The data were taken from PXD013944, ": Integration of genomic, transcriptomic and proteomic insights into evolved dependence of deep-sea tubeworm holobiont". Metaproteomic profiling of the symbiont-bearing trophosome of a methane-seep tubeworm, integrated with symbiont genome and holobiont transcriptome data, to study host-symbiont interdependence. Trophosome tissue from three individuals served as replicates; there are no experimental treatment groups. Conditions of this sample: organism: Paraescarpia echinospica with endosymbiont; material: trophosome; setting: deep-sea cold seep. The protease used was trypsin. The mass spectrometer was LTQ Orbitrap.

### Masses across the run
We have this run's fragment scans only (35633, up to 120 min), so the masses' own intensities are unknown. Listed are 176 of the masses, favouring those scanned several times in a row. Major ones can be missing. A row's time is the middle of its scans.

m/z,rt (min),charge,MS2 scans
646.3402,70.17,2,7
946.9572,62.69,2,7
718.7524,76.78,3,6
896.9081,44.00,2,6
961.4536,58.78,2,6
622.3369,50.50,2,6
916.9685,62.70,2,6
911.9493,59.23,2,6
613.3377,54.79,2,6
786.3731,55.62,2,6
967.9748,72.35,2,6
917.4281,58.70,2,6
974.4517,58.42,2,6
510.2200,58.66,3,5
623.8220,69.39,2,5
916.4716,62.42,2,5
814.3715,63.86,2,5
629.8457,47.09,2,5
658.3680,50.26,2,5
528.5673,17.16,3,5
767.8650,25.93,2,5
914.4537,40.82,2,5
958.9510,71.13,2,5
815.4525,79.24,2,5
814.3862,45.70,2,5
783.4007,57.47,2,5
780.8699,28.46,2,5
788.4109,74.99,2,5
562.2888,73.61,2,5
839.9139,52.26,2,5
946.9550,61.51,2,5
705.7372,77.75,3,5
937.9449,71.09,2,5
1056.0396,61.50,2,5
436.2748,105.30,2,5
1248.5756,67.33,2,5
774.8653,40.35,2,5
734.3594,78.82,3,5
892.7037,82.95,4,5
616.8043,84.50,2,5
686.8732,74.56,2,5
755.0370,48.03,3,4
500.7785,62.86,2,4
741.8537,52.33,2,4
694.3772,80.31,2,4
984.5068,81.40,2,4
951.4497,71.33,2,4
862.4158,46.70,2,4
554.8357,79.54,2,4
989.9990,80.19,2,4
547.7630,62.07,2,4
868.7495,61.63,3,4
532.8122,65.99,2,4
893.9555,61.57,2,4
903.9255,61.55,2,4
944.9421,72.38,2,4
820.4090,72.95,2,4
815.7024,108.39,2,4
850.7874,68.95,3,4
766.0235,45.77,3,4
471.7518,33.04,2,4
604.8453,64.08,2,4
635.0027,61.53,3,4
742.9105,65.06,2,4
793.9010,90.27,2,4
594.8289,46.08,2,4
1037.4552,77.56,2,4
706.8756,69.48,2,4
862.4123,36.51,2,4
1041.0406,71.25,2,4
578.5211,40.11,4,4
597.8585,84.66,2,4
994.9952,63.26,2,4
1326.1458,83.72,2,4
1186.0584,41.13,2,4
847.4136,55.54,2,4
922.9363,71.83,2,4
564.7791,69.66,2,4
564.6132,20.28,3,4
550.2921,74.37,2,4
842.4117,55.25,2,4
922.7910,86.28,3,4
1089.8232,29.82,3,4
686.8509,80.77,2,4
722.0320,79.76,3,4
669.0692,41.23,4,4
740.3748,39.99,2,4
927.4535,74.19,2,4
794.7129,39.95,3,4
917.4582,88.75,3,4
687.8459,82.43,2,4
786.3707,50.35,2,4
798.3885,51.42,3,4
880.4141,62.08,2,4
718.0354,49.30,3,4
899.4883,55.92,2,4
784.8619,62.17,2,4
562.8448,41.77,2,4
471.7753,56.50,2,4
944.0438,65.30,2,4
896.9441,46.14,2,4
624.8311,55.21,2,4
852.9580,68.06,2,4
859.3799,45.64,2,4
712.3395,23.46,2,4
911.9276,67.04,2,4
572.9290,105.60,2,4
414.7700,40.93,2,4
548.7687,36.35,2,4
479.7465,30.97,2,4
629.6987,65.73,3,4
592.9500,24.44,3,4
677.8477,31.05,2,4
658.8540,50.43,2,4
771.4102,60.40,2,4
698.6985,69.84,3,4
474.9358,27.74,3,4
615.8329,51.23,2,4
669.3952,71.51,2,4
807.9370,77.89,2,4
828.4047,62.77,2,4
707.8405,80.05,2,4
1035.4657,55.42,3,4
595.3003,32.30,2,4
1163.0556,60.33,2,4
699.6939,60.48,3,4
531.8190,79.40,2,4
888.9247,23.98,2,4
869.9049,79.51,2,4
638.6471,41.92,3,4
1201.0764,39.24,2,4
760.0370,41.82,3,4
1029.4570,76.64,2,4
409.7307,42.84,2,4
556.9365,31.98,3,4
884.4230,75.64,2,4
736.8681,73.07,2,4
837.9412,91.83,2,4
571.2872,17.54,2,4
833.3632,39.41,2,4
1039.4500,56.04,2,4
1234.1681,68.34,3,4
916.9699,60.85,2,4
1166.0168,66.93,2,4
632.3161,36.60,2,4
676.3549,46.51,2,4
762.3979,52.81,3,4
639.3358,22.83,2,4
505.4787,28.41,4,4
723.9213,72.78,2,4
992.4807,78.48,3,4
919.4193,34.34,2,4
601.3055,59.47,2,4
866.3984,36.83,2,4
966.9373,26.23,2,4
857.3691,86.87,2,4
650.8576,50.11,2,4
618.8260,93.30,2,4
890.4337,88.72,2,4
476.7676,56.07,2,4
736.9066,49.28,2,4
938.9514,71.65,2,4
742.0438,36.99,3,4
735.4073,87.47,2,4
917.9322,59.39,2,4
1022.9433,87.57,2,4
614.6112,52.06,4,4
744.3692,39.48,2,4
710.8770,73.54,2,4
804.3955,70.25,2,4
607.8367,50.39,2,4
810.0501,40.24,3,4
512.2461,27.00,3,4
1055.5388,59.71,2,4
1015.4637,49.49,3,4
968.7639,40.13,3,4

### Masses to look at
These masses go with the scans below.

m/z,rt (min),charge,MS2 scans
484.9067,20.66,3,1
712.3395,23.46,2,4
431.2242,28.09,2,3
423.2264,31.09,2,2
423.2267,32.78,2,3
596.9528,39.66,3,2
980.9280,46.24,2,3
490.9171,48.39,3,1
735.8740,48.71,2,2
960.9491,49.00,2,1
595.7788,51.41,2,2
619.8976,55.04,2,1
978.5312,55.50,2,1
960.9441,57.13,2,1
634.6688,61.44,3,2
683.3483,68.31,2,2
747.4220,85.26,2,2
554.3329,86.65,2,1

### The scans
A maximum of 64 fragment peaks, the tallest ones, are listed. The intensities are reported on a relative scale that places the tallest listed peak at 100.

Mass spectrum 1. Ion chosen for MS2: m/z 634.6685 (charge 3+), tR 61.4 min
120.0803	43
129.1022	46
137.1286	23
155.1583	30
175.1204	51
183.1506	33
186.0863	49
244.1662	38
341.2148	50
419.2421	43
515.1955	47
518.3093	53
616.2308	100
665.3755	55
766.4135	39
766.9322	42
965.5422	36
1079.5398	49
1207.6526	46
Sequence: GAGGQPLNKDGELFVFPR [0.90]
Peak annotations: 175.1204 [y1], 419.2421 [y3], 518.3093 [y4], 665.3755 [y5], 1079.5398 [y9], 1207.6526 [y10], 766.4135 [y13^2+], 186.0863 [b3], 120.0803 [Imm-F]

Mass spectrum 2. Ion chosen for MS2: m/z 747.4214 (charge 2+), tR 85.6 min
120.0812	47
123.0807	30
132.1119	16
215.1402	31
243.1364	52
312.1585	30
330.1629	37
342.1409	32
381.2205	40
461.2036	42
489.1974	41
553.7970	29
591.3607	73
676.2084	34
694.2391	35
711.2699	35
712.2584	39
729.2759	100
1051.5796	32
Sequence: IESILM(+15.99)SLPLYAK [0.80]
Peak annotations: 381.2205 [y3], 591.3607 [y5], 1051.5796 [y9], 243.1364 [b2], 330.1629 [b3], 312.1585 [b3-H2O], 215.1402 [a2]

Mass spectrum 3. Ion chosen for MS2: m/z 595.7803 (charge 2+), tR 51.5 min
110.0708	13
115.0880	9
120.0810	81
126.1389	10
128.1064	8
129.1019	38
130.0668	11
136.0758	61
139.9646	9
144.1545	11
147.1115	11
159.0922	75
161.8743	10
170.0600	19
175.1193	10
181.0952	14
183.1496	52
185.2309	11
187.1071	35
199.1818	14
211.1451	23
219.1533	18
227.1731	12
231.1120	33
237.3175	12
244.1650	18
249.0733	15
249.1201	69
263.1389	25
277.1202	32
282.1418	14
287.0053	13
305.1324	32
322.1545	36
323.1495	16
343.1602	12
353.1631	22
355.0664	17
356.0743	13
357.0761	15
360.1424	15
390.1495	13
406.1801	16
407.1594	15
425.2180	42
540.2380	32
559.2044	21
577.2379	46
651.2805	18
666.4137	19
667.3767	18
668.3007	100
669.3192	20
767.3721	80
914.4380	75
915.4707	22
Sequence: EFFVQDYSR [0.99]
Peak annotations: 175.1193 [y1], 425.2180 [y3], 540.2380 [y4], 668.3007 [y5], 767.3721 [y6], 914.4380 [y7], 277.1202 [b2], 651.2805 [y5-NH3], 406.1801 [b3-H2O], 249.1201 [a2], 343.1602 [int. VQD], 407.1594 [int. QDY], 120.0810 [Imm-F], 136.0758 [Imm-Y]

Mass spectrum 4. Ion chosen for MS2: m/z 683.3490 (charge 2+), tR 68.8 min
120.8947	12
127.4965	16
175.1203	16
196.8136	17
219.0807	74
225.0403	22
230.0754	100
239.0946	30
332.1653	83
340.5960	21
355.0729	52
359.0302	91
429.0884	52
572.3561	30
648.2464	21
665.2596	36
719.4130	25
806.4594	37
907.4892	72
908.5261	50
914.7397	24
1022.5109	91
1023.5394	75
Sequence: DNLDTSFVNAIR with an M+1 precursor [0.99]
Peak annotations: 175.1203 [y1], 572.3561 [y5], 719.4130 [y6], 806.4594 [y7], 907.4892 [y8], 1022.5109 [y9], 230.0754 [b2]

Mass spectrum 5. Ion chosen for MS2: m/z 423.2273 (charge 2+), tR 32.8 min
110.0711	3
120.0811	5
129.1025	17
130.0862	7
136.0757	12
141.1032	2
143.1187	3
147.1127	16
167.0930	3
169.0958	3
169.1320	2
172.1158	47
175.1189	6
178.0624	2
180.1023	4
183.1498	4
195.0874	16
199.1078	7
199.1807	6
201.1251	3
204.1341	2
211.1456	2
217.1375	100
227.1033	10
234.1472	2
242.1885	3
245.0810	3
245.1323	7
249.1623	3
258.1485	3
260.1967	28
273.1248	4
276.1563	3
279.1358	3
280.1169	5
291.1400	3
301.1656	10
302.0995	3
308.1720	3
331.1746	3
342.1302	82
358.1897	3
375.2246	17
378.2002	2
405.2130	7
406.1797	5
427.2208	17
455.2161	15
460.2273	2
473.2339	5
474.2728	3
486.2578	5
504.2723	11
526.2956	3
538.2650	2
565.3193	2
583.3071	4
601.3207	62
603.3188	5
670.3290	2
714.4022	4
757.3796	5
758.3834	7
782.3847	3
Sequence: MLPEDLK [0.99]
Peak annotations: 147.1127 [y1], 260.1967 [y2], 375.2246 [y3], 504.2723 [y4], 601.3207 [y5], 301.1656 [y5^2+], 714.4022 [y6], 245.1323 [b2], 129.1025 [y1-H2O], 130.0862 [y1-NH3], 242.1885 [y2-H2O], 486.2578 [y4-H2O], 583.3071 [y5-H2O], 217.1375 [a2], 183.1498 [int. LP-CO], 199.1078 [int. PE-CO], 211.1456 [int. LP], 227.1033 [int. PE], 342.1302 [int. PED], 455.2161 [int. LPED]

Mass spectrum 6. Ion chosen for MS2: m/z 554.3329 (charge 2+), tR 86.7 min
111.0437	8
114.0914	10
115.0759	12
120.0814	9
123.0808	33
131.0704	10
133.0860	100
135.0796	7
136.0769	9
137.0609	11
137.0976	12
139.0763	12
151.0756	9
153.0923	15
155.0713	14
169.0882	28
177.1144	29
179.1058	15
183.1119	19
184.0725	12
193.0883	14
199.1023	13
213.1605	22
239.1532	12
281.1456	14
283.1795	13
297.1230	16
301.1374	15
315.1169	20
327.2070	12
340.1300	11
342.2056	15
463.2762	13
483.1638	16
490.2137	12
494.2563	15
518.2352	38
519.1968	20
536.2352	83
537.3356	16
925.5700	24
Sequence: unidentified

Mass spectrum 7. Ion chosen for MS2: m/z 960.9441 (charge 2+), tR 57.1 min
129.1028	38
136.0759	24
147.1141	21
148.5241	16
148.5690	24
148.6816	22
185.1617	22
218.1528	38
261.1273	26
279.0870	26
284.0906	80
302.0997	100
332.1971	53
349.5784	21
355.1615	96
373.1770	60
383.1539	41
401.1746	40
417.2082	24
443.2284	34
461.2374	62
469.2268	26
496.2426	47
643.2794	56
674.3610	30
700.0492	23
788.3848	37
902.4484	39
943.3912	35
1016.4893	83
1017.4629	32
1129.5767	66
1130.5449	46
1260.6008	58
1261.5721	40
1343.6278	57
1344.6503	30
Sequence: EGDVIM(+15.99)MLNNNNVENAK [0.98]
Peak annotations: 147.1141 [y1], 218.1528 [y2], 332.1971 [y3], 461.2374 [y4], 674.3610 [y6], 788.3848 [y7], 902.4484 [y8], 1016.4893 [y9], 1129.5767 [y10], 1260.6008 [y11], 302.0997 [b3], 401.1746 [b4], 129.1028 [y1-H2O], 443.2284 [y4-H2O], 284.0906 [b3-H2O], 383.1539 [b4-H2O], 496.2426 [b5-H2O], 643.2794 [b6-H2O], 373.1770 [a4], 279.0870 [int. M(+15.99)M]

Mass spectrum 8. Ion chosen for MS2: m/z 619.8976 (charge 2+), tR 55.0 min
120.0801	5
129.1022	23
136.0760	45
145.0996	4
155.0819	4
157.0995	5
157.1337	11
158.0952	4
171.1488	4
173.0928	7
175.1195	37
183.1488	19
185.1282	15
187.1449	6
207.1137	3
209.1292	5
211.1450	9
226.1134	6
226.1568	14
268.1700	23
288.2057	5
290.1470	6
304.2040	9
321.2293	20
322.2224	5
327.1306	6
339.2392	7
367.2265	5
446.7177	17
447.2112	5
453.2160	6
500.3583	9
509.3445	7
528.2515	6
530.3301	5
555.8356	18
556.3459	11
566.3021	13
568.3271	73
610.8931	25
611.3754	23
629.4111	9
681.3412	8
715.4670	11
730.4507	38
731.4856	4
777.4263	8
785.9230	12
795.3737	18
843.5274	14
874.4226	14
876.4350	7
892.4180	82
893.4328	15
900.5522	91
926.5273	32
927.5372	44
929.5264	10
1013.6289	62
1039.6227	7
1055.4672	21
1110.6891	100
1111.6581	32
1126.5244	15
Sequence: KPLGITELVLR [0.99]
Peak annotations: 175.1195 [y1], 288.2057 [y2], 500.3583 [y4], 730.4507 [y6], 843.5274 [y7], 900.5522 [y8], 1013.6289 [y9], 1110.6891 [y10], 226.1568 [b2], 339.2392 [b3], 509.3445 [b5], 158.0952 [y1-NH3], 209.1292 [b2-NH3], 321.2293 [b3-H2O], 610.8931 [precursor-H2O^2+], 611.3754 [precursor-NH3^2+]

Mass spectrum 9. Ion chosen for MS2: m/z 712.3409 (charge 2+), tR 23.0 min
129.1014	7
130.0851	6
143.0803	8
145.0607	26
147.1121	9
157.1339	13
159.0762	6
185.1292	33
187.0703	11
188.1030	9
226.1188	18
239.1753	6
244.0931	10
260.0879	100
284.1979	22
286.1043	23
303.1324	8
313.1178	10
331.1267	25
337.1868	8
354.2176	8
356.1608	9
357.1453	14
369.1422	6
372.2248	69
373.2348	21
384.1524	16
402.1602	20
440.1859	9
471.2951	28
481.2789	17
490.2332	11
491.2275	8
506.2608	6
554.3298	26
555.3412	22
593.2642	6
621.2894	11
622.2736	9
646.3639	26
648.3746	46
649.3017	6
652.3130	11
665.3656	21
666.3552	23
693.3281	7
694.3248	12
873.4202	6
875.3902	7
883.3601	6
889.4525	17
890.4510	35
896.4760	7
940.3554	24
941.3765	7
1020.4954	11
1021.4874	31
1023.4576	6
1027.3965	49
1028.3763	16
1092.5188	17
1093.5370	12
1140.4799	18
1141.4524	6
Sequence: ALVISGGC(+57.02)C(+57.02)GSQSK [0.90]
Peak annotations: 147.1121 [y1], 506.2608 [y5], 940.3554 [y9], 1027.3965 [y10], 1140.4799 [y11], 185.1292 [b2], 284.1979 [b3], 129.1014 [y1-H2O], 130.0851 [y1-NH3], 157.1339 [a2]

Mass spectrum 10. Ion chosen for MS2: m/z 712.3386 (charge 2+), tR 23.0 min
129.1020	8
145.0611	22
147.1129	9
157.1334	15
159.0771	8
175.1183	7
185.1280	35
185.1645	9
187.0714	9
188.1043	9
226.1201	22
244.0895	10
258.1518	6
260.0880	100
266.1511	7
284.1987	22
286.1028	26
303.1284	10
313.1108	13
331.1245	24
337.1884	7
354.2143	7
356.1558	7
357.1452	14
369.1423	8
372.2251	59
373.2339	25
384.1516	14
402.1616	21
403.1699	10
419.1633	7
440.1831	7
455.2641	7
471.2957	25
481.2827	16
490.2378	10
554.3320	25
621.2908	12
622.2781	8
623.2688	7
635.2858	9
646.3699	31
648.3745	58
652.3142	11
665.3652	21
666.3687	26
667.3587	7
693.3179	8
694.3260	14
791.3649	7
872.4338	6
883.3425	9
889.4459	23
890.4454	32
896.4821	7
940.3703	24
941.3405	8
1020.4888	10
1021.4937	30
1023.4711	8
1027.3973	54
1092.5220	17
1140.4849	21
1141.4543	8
The same precursor as scan 9 and at about the same time. Recurring here: scan 9's b2, b3, y1, y9, y10 and y11.
Sequence: ALVISGGC(+57.02)C(+57.02)GSQSK [0.90]
Peak annotations: 147.1129 [y1], 883.3425 [y8], 940.3703 [y9], 1027.3973 [y10], 1140.4849 [y11], 185.1280 [b2], 284.1987 [b3], 129.1020 [y1-H2O], 157.1334 [a2]

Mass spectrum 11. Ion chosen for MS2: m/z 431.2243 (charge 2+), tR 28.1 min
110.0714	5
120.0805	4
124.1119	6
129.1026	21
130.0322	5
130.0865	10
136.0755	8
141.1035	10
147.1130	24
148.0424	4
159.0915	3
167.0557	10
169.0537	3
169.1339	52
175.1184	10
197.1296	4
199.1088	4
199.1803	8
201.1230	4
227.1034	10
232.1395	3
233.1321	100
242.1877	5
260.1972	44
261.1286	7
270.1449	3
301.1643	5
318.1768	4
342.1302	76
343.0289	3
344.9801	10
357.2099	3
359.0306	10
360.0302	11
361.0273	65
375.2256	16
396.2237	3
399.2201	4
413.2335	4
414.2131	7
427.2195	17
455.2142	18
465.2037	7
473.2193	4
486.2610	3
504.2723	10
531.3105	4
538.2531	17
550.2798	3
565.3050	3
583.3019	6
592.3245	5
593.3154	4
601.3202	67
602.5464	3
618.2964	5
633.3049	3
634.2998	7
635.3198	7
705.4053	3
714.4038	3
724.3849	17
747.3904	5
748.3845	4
Relative to scan 5, the neutral mass is about 15.99 Da heavier. Shared peaks include that scan's y1, y2, y3, y4, y5, y5^2+ and y6. Shifted by that mass: scan 5's b2 to 261.1286.
Sequence: M(+15.99)LPEDLK [0.99]
Peak annotations: 147.1130 [y1], 260.1972 [y2], 375.2256 [y3], 504.2723 [y4], 601.3202 [y5], 301.1643 [y5^2+], 714.4038 [y6], 261.1286 [b2], 129.1026 [y1-H2O], 130.0865 [y1-NH3], 242.1877 [y2-H2O], 357.2099 [y3-H2O], 486.2610 [y4-H2O], 197.1296 [b2-CH4SO], 538.2531 [b5-CH4SO], 233.1321 [a2], 342.1302 [int. PED], 455.2142 [int. LPED]

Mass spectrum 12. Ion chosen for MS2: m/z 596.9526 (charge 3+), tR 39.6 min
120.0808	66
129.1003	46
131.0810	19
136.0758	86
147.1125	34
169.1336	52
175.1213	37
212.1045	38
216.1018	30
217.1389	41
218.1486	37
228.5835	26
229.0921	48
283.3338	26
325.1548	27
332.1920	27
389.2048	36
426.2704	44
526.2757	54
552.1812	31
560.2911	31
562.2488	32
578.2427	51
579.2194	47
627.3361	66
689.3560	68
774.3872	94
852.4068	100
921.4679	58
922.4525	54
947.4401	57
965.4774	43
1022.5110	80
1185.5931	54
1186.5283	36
Sequence: ASNTGTAYTFFTHGNAK with an M+1 precursor [0.90]
Peak annotations: 147.1125 [y1], 218.1486 [y2], 332.1920 [y3], 526.2757 [y5], 774.3872 [y7], 921.4679 [y8], 1022.5110 [y9], 129.1003 [y1-H2O], 131.0810 [a2], 120.0808 [Imm-F], 136.0758 [Imm-Y]

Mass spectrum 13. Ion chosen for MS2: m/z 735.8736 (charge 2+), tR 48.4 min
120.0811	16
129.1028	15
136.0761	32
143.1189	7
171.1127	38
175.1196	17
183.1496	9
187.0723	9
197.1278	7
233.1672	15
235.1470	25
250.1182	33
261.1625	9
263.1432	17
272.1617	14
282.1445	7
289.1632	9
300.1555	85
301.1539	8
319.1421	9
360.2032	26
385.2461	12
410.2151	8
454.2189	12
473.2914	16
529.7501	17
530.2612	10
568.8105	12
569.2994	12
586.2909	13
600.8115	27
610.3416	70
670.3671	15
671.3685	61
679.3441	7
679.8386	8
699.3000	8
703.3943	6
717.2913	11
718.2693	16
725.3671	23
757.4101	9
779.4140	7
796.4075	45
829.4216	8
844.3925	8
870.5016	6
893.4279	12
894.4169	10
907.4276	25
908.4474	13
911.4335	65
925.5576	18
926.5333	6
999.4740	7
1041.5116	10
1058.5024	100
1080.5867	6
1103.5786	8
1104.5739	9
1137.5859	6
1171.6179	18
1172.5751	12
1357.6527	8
Sequence: LGEIFDADHIANR [0.99]
Peak annotations: 175.1196 [y1], 289.1632 [y2], 360.2032 [y3], 610.3416 [y5], 725.3671 [y6], 796.4075 [y7], 911.4335 [y8], 1058.5024 [y9], 529.7501 [y9^2+], 586.2909 [y10^2+], 1357.6527 [y12], 171.1127 [b2], 300.1555 [b3], 893.4279 [y8-H2O], 894.4169 [y8-NH3], 282.1445 [b3-H2O], 143.1189 [a2], 272.1617 [a3], 187.0723 [int. GE], 233.1672 [int. IF-CO], 261.1625 [int. IF], 120.0811 [Imm-F]

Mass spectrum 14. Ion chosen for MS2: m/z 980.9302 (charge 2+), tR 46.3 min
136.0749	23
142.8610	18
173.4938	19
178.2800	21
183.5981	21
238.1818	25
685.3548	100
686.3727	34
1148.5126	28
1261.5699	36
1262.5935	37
Sequence: YEENYIC(+57.02)STDPQDVAR with an M+1 precursor [0.60]
Peak annotations: 685.3548 [y6], 1148.5126 [y10], 1261.5699 [y11], 136.0749 [Imm-Y]

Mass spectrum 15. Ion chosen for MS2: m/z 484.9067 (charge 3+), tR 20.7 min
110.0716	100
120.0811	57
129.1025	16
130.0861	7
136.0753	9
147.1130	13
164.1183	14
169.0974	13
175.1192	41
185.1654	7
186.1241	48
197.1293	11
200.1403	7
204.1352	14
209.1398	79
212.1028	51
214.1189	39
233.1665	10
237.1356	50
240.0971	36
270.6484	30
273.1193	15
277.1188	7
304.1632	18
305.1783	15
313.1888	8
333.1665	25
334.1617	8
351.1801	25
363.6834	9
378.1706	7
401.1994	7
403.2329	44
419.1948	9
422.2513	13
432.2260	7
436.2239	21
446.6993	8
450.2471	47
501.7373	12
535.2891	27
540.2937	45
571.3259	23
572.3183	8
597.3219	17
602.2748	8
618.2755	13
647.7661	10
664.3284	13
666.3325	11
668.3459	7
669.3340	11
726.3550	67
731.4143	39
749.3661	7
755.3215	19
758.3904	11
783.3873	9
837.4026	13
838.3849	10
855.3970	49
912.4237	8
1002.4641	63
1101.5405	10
Sequence: HVNVFEGEHVER with an M+1 precursor [0.99]
Peak annotations: 175.1192 [y1], 304.1632 [y2], 403.2329 [y3], 540.2937 [y4], 270.6484 [y4^2+], 669.3340 [y5], 855.3970 [y7], 1002.4641 [y8], 501.7373 [y8^2+], 1101.5405 [y9], 237.1356 [b2], 351.1801 [b3], 450.2471 [b4], 597.3219 [b5], 726.3550 [b6], 363.6834 [b6^2+], 783.3873 [b7], 912.4237 [b8], 838.3849 [y7-NH3], 419.1948 [y7-H2O^2+], 333.1665 [b3-H2O], 209.1398 [a2], 422.2513 [a4], 186.1241 [int. VN-CO], 214.1189 [int. VN], 277.1188 [int. FE], 313.1888 [int. VNV], 110.0716 [Imm-H], 120.0811 [Imm-F]

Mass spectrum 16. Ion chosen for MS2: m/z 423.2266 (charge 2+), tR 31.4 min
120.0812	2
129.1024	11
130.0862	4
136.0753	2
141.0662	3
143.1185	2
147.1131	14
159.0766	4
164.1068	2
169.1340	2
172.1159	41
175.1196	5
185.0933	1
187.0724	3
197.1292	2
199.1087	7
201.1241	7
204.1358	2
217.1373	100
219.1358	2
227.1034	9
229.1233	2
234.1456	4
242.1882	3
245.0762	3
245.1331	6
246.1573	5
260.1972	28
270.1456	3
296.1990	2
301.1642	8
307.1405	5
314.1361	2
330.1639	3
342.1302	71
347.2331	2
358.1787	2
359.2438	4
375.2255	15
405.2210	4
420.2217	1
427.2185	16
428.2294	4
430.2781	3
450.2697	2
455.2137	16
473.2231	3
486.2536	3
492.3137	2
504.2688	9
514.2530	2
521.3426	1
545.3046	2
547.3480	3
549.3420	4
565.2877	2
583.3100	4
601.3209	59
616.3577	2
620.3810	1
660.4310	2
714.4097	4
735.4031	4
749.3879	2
Same precursor as scan 5. The peaks in common include that scan's b2, y1, y2, y3, y4, y5, y5^2+ and y6.
Sequence: MLPEDLK [0.99]
Peak annotations: 147.1131 [y1], 260.1972 [y2], 375.2255 [y3], 504.2688 [y4], 601.3209 [y5], 301.1642 [y5^2+], 714.4097 [y6], 245.1331 [b2], 129.1024 [y1-H2O], 130.0862 [y1-NH3], 242.1882 [y2-H2O], 486.2536 [y4-H2O], 583.3100 [y5-H2O], 217.1373 [a2], 199.1087 [int. PE-CO], 227.1034 [int. PE], 245.0762 [int. ED], 342.1302 [int. PED], 455.2137 [int. LPED]

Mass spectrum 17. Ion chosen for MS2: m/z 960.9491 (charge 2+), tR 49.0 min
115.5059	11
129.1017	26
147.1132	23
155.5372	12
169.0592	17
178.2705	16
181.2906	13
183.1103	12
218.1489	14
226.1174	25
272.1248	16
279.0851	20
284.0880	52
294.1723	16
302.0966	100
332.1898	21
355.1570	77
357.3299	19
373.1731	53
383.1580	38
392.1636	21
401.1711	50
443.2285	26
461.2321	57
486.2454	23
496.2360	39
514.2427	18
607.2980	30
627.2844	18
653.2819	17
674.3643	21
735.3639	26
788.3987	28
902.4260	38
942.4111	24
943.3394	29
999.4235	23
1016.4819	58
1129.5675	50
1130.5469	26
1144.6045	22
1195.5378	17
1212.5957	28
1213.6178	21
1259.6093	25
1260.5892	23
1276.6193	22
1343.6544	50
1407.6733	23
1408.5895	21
The same precursor as scan 7, but 8 min earlier. Shared peaks include scan 7's y1, y2, y3, y4, y7, y9, y10 and y11.
Sequence: EGDVIM(+15.99)MLNNNNVENAK [0.70]; EGDVIMM(+15.99)LNNNNVENAK [0.25]
Peak annotations for the leading candidate: 147.1132 [y1], 218.1489 [y2], 332.1898 [y3], 461.2321 [y4], 788.3987 [y7], 902.4260 [y8], 1016.4819 [y9], 1129.5675 [y10], 1260.5892 [y11], 302.0966 [b3], 401.1711 [b4], 514.2427 [b5], 129.1017 [y1-H2O], 443.2285 [y4-H2O], 169.0592 [b2-H2O], 284.0880 [b3-H2O], 383.1580 [b4-H2O], 496.2360 [b5-H2O], 373.1731 [a4], 272.1248 [int. GDV], 392.1636 [int. IM(+15.99)M]

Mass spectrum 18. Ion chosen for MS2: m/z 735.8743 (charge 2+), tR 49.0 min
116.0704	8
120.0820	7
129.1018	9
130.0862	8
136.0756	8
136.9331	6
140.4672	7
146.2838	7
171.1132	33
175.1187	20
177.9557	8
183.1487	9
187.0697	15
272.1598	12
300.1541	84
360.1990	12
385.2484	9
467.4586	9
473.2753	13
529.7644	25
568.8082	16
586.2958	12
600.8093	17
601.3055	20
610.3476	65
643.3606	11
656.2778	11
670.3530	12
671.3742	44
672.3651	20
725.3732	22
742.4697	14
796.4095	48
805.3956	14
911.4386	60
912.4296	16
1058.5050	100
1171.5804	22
Same precursor as scan 13. The peaks in common include scan 13's y1, y3, y5, y6, y7, y8, y9 and y10^2+.
Sequence: LGEIFDADHIANR [0.99]
Peak annotations: 175.1187 [y1], 360.1990 [y3], 473.2753 [y4], 610.3476 [y5], 725.3732 [y6], 796.4095 [y7], 911.4386 [y8], 1058.5050 [y9], 529.7644 [y9^2+], 1171.5804 [y10], 586.2958 [y10^2+], 171.1132 [b2], 300.1541 [b3], 272.1598 [a3], 187.0697 [int. GE], 120.0820 [Imm-F]

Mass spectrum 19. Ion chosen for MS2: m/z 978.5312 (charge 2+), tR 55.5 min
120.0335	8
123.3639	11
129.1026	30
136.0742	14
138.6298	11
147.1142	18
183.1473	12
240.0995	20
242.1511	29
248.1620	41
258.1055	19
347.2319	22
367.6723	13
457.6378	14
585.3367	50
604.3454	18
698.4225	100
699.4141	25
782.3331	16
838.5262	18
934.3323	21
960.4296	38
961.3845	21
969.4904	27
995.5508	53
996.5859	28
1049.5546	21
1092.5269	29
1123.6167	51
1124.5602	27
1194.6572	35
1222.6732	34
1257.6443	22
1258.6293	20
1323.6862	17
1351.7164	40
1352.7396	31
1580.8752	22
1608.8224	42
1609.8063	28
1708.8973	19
Sequence: RVTVELPAEQVEQEVTK with an M+1 precursor [0.99]
Peak annotations: 147.1142 [y1], 248.1620 [y2], 347.2319 [y3], 1257.6443 [y11], 585.3367 [b5], 698.4225 [b6], 995.5508 [b9], 1123.6167 [b10], 1222.6732 [b11], 1351.7164 [b12], 1608.8224 [b14], 129.1026 [y1-H2O]

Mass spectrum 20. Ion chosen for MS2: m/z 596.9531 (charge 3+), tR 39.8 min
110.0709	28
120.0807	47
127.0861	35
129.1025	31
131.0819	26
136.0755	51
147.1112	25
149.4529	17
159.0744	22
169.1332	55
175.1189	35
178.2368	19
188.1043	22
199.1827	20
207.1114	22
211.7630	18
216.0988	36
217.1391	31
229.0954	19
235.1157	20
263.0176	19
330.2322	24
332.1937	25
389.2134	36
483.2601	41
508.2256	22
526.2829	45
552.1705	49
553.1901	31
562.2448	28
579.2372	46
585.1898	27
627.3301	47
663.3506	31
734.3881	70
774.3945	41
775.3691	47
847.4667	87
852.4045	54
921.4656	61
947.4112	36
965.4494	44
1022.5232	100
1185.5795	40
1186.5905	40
Sequence: ASNTGTAYTFFTHGNAK with an M+1 precursor [0.99]
Peak annotations: 147.1112 [y1], 332.1937 [y3], 389.2134 [y4], 526.2829 [y5], 627.3301 [y6], 774.3945 [y7], 921.4656 [y8], 1022.5232 [y9], 1185.5795 [y10], 159.0744 [b2], 129.1025 [y1-H2O], 131.0819 [a2], 110.0709 [Imm-H], 120.0807 [Imm-F], 136.0755 [Imm-Y], 1186.5905 [y10 iso1]

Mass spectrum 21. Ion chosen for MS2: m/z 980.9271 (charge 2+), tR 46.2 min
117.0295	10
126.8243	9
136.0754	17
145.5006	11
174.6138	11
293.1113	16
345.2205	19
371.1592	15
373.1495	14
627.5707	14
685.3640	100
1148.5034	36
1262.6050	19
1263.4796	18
Sequence: YEENYIC(+57.02)STDPQDVAR with an M+1 precursor [0.90]
Peak annotations: 345.2205 [y3], 685.3640 [y6], 1148.5034 [y10], 293.1113 [b2], 136.0754 [Imm-Y]

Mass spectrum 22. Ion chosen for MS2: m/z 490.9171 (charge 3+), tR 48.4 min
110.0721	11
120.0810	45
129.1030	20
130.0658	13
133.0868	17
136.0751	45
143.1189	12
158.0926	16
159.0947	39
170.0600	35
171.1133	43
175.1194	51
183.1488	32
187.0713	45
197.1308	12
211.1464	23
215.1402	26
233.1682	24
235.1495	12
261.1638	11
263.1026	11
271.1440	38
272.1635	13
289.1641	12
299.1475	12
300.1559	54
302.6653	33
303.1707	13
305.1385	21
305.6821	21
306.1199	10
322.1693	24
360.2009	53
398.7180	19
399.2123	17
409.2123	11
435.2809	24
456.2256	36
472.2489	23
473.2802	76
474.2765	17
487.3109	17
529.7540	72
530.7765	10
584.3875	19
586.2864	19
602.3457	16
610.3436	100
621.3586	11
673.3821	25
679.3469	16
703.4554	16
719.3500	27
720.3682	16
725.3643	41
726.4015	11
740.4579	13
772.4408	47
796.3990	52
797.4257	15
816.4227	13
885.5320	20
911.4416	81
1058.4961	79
The same neutral mass as scan 13, in a different charge state and at about the same time. Recurring here: that scan's y3, y5, y6, y7, y8, y9, y9^2+ and y10^2+.
Sequence: LGEIFDADHIANR [0.99]
Peak annotations: 175.1194 [y1], 289.1641 [y2], 360.2009 [y3], 473.2802 [y4], 610.3436 [y5], 725.3643 [y6], 796.3990 [y7], 911.4416 [y8], 456.2256 [y8^2+], 1058.4961 [y9], 529.7540 [y9^2+], 586.2864 [y10^2+], 171.1133 [b2], 300.1559 [b3], 158.0926 [y1-NH3], 143.1189 [a2], 272.1635 [a3], 187.0713 [int. GE], 263.1026 [int. FD], 110.0721 [Imm-H], 120.0810 [Imm-F]

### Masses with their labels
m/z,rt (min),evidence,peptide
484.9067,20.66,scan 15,HVNVFEGEHVER with an M+1 precursor
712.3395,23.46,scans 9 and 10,ALVISGGC(+57.02)C(+57.02)GSQSK
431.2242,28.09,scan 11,M(+15.99)LPEDLK
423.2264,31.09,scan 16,MLPEDLK
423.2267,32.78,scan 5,MLPEDLK
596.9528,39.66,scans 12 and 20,ASNTGTAYTFFTHGNAK with an M+1 precursor
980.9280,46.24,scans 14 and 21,YEENYIC(+57.02)STDPQDVAR with an M+1 precursor
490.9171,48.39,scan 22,LGEIFDADHIANR
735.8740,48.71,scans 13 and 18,LGEIFDADHIANR
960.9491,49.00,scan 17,EGDVIM(+15.99)MLNNNNVENAK (site uncertain)
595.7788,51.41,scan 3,EFFVQDYSR
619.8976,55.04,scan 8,KPLGITELVLR
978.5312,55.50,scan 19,RVTVELPAEQVEQEVTK with an M+1 precursor
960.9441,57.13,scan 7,EGDVIM(+15.99)MLNNNNVENAK
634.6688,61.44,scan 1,GAGGQPLNKDGELFVFPR
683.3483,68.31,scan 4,DNLDTSFVNAIR with an M+1 precursor
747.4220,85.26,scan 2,IESILM(+15.99)SLPLYAK (uncertain)
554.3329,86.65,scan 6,unknown